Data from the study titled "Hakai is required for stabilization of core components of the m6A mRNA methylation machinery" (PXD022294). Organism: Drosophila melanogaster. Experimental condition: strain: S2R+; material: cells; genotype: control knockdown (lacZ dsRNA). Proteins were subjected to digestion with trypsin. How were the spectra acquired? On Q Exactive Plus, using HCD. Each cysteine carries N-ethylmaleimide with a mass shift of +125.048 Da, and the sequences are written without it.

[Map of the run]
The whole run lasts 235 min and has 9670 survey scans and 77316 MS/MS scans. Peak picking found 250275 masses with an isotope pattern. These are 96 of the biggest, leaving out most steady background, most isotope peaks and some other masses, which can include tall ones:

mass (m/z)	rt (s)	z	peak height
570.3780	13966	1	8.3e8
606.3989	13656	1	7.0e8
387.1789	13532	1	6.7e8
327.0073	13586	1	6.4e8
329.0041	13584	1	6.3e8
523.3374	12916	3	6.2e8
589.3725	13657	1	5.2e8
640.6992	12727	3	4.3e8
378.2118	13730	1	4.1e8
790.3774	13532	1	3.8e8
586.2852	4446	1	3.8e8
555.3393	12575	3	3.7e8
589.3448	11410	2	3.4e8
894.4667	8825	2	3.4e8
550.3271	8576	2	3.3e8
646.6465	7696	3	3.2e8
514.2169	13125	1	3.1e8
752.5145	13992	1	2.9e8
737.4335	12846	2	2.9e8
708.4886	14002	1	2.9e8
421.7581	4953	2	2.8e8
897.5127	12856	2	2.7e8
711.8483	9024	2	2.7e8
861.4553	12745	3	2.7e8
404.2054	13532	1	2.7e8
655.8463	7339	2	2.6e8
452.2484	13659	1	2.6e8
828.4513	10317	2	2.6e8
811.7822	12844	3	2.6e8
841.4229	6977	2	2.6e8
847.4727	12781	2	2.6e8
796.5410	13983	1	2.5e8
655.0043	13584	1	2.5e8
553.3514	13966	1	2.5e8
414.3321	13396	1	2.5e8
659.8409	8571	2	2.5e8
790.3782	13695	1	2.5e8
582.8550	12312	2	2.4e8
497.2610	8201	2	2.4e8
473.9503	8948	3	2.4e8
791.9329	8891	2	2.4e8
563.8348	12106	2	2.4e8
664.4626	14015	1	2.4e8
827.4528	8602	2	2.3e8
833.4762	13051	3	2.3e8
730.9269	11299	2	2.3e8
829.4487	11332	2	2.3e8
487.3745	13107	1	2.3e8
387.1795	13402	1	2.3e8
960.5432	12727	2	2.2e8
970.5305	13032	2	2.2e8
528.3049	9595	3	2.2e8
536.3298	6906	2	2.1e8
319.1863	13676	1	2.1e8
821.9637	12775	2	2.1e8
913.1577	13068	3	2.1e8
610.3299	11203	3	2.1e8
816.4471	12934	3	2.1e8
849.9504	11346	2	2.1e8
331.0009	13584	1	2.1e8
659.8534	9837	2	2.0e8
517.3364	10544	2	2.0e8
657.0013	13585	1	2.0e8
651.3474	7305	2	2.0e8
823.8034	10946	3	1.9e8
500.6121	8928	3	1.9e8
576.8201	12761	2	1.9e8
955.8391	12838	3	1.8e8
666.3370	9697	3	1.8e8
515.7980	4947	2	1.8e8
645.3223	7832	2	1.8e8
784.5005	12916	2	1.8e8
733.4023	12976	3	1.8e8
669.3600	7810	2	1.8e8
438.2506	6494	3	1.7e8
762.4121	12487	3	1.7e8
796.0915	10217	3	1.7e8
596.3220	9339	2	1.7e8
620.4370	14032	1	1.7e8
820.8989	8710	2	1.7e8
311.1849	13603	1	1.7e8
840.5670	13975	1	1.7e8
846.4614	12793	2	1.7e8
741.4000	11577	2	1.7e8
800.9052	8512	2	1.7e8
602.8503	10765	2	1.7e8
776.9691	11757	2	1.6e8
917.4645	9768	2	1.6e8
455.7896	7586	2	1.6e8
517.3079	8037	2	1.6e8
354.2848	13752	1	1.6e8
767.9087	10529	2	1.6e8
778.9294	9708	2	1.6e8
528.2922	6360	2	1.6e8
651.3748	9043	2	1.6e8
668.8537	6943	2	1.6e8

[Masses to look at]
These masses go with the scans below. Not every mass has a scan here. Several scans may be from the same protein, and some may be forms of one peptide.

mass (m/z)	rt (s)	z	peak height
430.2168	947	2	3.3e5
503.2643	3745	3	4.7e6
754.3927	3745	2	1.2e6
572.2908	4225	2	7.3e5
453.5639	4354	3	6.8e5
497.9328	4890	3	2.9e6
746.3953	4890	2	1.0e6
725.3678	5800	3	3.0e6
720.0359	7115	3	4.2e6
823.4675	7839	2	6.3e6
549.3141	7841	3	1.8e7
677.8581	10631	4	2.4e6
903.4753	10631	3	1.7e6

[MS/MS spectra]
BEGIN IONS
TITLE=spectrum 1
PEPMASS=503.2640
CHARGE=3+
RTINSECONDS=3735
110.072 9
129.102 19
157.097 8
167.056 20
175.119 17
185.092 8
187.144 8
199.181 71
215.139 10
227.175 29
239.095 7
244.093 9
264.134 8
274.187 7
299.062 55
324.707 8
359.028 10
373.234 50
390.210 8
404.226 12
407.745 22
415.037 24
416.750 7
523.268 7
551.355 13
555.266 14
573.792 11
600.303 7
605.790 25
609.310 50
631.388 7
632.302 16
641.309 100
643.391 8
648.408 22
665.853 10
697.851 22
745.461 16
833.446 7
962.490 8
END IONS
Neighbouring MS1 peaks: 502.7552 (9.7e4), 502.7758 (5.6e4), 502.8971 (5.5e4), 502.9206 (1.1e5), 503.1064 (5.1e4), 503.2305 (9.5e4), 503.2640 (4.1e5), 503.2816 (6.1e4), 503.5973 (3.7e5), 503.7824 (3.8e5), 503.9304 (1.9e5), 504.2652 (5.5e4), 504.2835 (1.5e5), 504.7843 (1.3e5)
What it could be:
1) LLATM[Oxidation]ESDKVAASR	high, 99%
Identified fragments: 641.309 y12(2+), 199.181 a2, 609.310 y12-CH4SO(2+), 227.175 b2, 605.790 y11(2+), 697.851 y13(2+), 175.119 y1, 632.302 y12-H2O(2+), 555.266 y10(2+), 404.226 y4, 573.792 y11-CH4SO(2+), 665.853 y13-CH4SO(2+), 962.490 y9, 523.268 y10-CH4SO(2+), 833.446 y8, 631.388 y6

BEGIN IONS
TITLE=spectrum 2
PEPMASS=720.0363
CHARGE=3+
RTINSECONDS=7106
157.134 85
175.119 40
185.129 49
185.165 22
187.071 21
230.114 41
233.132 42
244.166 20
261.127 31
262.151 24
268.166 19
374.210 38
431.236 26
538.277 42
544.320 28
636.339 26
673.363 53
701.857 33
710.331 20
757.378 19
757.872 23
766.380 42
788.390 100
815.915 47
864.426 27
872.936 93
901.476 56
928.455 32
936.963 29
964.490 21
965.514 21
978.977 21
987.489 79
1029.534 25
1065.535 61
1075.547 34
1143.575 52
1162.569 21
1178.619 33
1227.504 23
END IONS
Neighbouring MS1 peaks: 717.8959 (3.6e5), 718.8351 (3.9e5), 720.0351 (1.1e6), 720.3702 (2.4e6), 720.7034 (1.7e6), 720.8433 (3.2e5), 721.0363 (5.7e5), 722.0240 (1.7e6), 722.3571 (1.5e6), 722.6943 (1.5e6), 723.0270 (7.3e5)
What it could be:
1) ALTQNVEMKNQLDELQQR	high, 99%
Identified fragments: 788.390 y6, 872.936 y14(2+), 157.134 a2, 987.489 y16(2+), 901.476 y7, 673.363 y5, 1143.575 y9, 185.129 b2, 815.915 y13(2+), 766.380 y12(2+), 230.114 internal TQ, 175.119 y1, 701.857 y11(2+), 936.963 y15(2+), 544.320 y4, 636.339 y10(2+), 431.236 y3, 1029.534 y8, 757.872 y12-NH3(2+), 978.977 y16-NH3(2+), 757.378 y12-H2O(2+), 268.166 b3-H2O

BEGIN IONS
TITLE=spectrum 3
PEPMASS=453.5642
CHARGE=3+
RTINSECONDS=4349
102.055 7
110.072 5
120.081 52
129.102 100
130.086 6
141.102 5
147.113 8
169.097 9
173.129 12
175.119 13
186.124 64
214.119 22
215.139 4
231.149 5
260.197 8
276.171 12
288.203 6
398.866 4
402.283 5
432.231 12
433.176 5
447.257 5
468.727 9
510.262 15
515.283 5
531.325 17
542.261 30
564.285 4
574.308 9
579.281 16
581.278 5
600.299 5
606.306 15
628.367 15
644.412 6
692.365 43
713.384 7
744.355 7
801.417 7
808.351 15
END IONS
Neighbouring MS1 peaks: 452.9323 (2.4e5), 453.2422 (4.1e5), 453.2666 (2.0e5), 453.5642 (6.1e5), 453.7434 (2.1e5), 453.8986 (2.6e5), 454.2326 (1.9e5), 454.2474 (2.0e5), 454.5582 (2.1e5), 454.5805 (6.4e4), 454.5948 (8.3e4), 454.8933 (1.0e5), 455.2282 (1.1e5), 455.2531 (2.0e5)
What it could be:
1) FKFKDEEM[Oxidation]IR	high, 99%
Identified fragments: 120.081 imm F, 542.261 y8(2+), 606.306 y9(2+), 510.262 y8-CH4SO(2+), 808.351 y6, 175.119 y1, 276.171 b2, 432.231 parent-CH4SO(3+), 468.727 y7(2+), 574.308 y9-CH4SO(2+), 102.055 imm E, 744.355 y6-CH4SO, 288.203 y2, 564.285 y4

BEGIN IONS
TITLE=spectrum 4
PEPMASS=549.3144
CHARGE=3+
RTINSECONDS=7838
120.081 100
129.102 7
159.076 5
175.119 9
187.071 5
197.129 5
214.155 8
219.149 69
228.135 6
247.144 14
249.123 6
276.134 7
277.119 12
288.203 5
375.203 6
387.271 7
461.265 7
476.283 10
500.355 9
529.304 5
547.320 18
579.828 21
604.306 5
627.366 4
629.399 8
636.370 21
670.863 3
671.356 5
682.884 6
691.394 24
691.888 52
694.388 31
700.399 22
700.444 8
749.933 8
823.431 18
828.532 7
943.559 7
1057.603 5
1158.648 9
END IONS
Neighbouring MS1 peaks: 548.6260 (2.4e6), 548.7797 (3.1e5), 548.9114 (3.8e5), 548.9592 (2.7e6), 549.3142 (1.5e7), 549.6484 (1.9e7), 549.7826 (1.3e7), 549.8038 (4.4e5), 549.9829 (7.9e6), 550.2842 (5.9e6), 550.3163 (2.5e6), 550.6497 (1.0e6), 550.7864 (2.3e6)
What it could be:
1) FVQLTNDKAELVIR	high, 99%
Identified fragments: 120.081 imm F, 219.149 a2, 691.888 y12-NH3(2+), 691.394 y12-H2O(2+), 700.399 y12(2+), 579.828 y10(2+), 636.370 y11(2+), 247.144 b2, 1158.648 y10, 175.119 y1, 500.355 y4, 749.933 y13(2+), 629.399 y5, 828.532 y7, 943.559 y8, 387.271 y3, 228.135 internal VQ, 375.203 b3, 1057.603 y9, 288.203 y2, 529.304 y9(2+), 671.356 b12-NH3(2+), 627.366 y11-H2O(2+), 670.863 b12-H2O(2+)
Probably co-isolated: GAFEFASTIR, 2+, precursor 549.78. Ions: 276.134 b3, 476.283 y4, 547.320 y5, 694.388 y6, 823.431 y7

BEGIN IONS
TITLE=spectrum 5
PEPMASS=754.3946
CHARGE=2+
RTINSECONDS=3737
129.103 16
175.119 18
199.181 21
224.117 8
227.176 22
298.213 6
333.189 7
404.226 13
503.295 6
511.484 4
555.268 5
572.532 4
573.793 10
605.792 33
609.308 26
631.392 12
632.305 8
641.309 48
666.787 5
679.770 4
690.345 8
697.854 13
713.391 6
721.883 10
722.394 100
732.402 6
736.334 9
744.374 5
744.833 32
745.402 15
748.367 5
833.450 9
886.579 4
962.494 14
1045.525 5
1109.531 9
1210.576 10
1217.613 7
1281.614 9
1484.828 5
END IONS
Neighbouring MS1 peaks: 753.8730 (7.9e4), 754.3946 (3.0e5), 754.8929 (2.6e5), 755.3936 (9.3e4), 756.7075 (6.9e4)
The same neutral mass as scan 1, at another charge and at about the same time. Shared peaks include that scan's y4, y6, y8, y9, y10(2+), y11(2+), y12(2+) and y13(2+).
What it could be:
1) LLATM[Oxidation]ESDKVAASR	high, 99%
Identified fragments: 722.394 parent-CH4SO(2+), 641.309 y12(2+), 605.792 y11(2+), 609.308 y12-CH4SO(2+), 227.176 b2, 199.181 a2, 175.119 y1, 962.494 y9, 404.226 y4, 697.854 y13(2+), 631.392 y6, 1210.576 y11, 573.793 y11-CH4SO(2+), 1281.614 y12, 1109.531 y10, 833.450 y8, 632.305 y12-H2O(2+), 1217.613 y12-CH4SO, 333.189 y3, 298.213 b3, 503.295 y5, 555.268 y10(2+), 1045.525 y10-CH4SO

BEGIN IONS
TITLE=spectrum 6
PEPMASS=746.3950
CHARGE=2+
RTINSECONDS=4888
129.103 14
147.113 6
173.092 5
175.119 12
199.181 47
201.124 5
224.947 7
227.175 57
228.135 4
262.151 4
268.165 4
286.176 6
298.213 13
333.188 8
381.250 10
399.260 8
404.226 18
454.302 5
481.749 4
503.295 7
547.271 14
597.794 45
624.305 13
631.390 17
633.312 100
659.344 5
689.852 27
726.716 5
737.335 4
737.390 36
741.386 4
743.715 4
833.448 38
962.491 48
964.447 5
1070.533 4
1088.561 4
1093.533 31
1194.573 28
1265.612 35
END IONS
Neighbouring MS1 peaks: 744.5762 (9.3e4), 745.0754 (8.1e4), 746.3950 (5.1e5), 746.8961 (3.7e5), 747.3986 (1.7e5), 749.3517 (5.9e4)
Compared with scan 1, the neutral mass is about 15.99 Da lighter. Recurring here: that scan's b2, y1, y4, y6, y8 and y9. Moved by the same mass, divided by the ion's charge: scan 1's y10(2+) to 547.271, y11(2+) to 597.794, y12(2+) to 633.312, y13(2+) to 689.852.
What it could be:
1) LLATMESDKVAASR	high, 99%
Identified fragments: 633.312 y12(2+), 227.175 b2, 962.491 y9, 199.181 a2, 597.794 y11(2+), 833.448 y8, 737.390 parent-H2O(2+), 1265.612 y12, 1093.533 y10, 1194.573 y11, 689.852 y13(2+), 404.226 y4, 631.390 y6, 547.271 y10(2+), 624.305 y12-H2O(2+), 298.213 b3, 175.119 y1, 381.250 b4-H2O, 333.188 y3, 399.260 b4, 503.295 y5, 286.176 internal LAT, 659.344 b6, 173.092 internal AT, 481.749 y9(2+), 262.151 y2, 268.165 internal LAT-H2O, 1088.561 b10

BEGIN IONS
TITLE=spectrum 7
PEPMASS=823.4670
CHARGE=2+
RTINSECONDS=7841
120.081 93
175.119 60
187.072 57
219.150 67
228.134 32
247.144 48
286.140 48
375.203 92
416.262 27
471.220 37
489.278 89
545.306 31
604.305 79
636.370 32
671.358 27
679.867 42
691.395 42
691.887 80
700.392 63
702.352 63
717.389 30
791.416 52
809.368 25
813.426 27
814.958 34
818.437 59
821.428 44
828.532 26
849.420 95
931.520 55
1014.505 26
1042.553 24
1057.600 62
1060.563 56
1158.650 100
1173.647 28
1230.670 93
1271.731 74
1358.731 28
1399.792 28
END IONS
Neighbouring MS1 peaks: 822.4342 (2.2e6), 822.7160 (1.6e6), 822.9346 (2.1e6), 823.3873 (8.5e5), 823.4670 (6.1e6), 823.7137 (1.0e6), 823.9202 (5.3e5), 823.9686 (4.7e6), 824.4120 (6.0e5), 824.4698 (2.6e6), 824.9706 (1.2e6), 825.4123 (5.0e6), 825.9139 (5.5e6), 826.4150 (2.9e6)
Same neutral mass as scan 4, in a different charge state and at about the same time. Recurring here: that scan's b2, b3, y1, y7, y9, y10, y11(2+) and y12(2+).
What it could be:
1) FVQLTNDKAELVIR	high, 99%
Identified fragments: 1158.650 y10, 120.081 imm F, 375.203 b3, 691.887 y12-NH3(2+), 1271.731 y11, 219.150 a2, 700.392 y12(2+), 1057.600 y9, 175.119 y1, 247.144 b2, 691.395 y12-H2O(2+), 679.867 b12(2+), 814.958 parent-NH3(2+), 228.134 internal VQ, 636.370 y11(2+), 1358.731 b12, 1399.792 y12, 671.358 b12-NH3(2+), 828.532 y7

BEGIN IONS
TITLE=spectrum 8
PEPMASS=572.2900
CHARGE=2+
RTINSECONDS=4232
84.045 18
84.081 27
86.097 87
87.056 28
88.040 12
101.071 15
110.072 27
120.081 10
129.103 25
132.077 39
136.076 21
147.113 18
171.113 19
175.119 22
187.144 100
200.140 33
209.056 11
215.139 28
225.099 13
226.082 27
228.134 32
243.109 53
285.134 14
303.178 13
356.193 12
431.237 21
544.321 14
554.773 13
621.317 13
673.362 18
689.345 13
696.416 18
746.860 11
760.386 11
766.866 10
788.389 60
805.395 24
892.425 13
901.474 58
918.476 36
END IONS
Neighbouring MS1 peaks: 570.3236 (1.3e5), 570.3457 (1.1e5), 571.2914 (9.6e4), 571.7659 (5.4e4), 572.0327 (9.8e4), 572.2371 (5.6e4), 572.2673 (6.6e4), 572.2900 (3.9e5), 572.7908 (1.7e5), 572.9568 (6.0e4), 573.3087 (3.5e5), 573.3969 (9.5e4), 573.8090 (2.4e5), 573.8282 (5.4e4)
Relative to scan 2, the neutral mass is about 1014.52 Da lighter. Recurring here: that scan's y1, y3, y4, y5, y6 and y7.
What it could be:
1) NQLDELQQR	high, 99%
Identified fragments: 86.097 imm L/I, 788.389 y6, 901.474 y7, 243.109 b2, 87.056 a1, 226.082 b2-NH3, 175.119 y1, 431.237 y3, 673.362 y5, 84.045 imm E-H2O, 101.071 imm Q, 544.321 y4, 225.099 b2-H2O, 303.178 y2, 88.040 imm D, 356.193 b3

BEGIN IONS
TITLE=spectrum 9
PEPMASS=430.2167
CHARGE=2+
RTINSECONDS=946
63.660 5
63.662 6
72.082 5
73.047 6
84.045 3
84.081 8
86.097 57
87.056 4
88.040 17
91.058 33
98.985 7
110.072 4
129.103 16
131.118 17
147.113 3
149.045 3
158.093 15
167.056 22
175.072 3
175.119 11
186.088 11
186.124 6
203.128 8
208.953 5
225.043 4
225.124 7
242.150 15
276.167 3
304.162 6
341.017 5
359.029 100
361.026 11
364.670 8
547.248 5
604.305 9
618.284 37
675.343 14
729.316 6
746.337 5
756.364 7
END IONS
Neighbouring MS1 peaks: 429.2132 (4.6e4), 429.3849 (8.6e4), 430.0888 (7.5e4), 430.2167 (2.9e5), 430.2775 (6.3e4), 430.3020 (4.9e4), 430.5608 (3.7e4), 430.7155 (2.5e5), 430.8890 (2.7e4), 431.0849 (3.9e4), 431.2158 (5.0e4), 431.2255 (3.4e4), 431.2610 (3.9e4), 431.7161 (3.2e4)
What it could be:
1) LQANEER	fairly high, 90%
Identified fragments: 86.097 imm L/I, 618.284 y5, 158.093 y1-NH3, 242.150 b2, 175.119 y1, 364.670 y6-H2O(2+), 225.124 b2-NH3, 304.162 y2, 729.316 y6-NH3, 547.248 y4, 746.337 y6, 87.056 imm N, 84.045 imm E-H2O

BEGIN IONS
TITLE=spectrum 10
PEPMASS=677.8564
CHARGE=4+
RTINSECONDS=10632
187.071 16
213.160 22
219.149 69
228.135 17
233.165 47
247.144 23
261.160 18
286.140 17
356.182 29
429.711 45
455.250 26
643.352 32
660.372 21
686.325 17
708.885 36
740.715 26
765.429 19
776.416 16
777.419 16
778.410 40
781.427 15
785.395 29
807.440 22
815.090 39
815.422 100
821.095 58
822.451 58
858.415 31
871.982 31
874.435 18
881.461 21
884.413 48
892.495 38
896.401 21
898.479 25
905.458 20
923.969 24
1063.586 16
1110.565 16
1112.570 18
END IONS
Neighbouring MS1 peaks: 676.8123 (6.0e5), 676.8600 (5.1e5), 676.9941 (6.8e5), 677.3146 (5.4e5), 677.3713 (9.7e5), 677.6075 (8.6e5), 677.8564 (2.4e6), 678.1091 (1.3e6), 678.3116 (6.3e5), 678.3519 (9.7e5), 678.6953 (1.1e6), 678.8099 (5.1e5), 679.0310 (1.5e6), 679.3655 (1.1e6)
What it could be: unidentified

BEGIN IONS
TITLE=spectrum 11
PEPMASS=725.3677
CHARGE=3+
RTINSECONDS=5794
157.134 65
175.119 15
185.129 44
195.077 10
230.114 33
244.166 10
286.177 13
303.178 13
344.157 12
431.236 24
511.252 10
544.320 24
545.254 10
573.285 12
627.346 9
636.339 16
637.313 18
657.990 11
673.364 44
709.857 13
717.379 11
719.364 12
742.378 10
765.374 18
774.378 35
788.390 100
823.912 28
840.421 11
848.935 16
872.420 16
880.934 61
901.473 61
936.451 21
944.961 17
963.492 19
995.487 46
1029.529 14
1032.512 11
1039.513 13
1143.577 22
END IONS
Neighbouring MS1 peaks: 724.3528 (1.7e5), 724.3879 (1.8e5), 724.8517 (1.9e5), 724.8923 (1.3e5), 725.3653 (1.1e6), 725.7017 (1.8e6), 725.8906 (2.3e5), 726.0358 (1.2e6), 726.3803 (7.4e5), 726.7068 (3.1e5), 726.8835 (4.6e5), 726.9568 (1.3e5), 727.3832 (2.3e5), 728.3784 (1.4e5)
Relative to scan 2, this peptide measures about 15.99 Da heavier. The peaks in common include that scan's y3, y4, y5, y6, y7, y8, y9 and y10(2+). Shifted by that mass, divided by the ion's charge: that scan's y11(2+) to 709.857, y12(2+) to 774.378, y13(2+) to 823.912, y14(2+) to 880.934, y15(2+) to 944.961.
What it could be:
1) ALTQNVEM[Oxidation]KNQLDELQQR	high, 99%
Identified fragments: 788.390 y6, 157.134 a2, 901.473 y7, 880.934 y14(2+), 995.487 y16(2+), 185.129 b2, 673.364 y5, 774.378 y12(2+), 230.114 internal TQ, 823.912 y13(2+), 544.320 y4, 431.236 y3, 1143.577 y9, 963.492 y16-CH4SO(2+), 765.374 y12-H2O(2+), 637.313 b11(2+), 944.961 y15(2+), 848.935 y14-CH4SO(2+), 636.339 y10(2+), 175.119 y1, 1029.529 y8, 303.178 y2, 286.177 b3, 709.857 y11(2+), 573.285 b10(2+), 344.157 internal TQN, 719.364 parent-H2O(3+), 742.378 y12-CH4SO(2+), 511.252 b5-NH3, 627.346 b6

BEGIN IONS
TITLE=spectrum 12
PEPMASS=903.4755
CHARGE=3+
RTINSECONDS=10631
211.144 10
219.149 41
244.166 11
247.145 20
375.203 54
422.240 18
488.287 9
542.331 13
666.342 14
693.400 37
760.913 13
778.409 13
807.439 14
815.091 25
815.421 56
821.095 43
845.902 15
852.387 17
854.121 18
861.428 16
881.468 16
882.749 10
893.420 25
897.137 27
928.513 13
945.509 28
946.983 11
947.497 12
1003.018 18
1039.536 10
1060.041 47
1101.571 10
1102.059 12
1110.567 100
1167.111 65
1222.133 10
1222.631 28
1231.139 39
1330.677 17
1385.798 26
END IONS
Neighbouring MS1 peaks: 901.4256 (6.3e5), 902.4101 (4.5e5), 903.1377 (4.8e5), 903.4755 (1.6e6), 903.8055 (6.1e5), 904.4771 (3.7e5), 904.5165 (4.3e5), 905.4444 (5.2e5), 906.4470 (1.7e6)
What it could be:
1) FVQLTNDKAELVIRLDSEEFANR via the M+1 peak	fairly high, 90%
Identified fragments: 1110.567 y19(2+), 1167.111 y20(2+), 375.203 b3, 1060.041 y18(2+), 821.095 y21(3+), 219.149 a2, 1231.139 y21(2+), 945.509 y16(2+), 1222.631 y21-NH3(2+), 897.137 parent-H2O(3+), 247.145 b2, 854.121 y22(3+), 1003.018 y17(2+), 852.387 y7, 881.468 y15(2+), 666.342 y11-H2O(2+), 928.513 b16(2+), 778.409 y20(3+), 1102.059 y19-NH3(2+), 1222.133 y21-H2O(2+), 1101.571 y19-H2O(2+), 488.287 b4

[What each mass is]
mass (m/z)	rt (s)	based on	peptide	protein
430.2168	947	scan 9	LQANEER	GM130
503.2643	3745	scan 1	LLATM[Oxidation]ESDKVAASR	GM130
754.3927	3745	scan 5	LLATM[Oxidation]ESDKVAASR	GM130
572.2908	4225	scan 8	NQLDELQQR	GM130
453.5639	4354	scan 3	FKFKDEEM[Oxidation]IR	GM130
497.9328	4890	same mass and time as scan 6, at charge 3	LLATMESDKVAASR	GM130
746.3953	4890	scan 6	LLATMESDKVAASR	GM130
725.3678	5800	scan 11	ALTQNVEM[Oxidation]KNQLDELQQR	GM130
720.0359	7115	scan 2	ALTQNVEMKNQLDELQQR	GM130
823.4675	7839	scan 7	FVQLTNDKAELVIR	GM130
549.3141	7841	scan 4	FVQLTNDKAELVIR	GM130
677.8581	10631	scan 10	unlabelled	-
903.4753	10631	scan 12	FVQLTNDKAELVIRLDSEEFANR via the M+1 peak	GM130

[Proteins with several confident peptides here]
- Scans 1, 2, 3, 4, 5, 6, 7, 8, 9, 11 and 12: 7 peptides of RE72291p (GM130, Q8IGK8). These scans cover residues 458-512 and 525-541 of its 840 residues.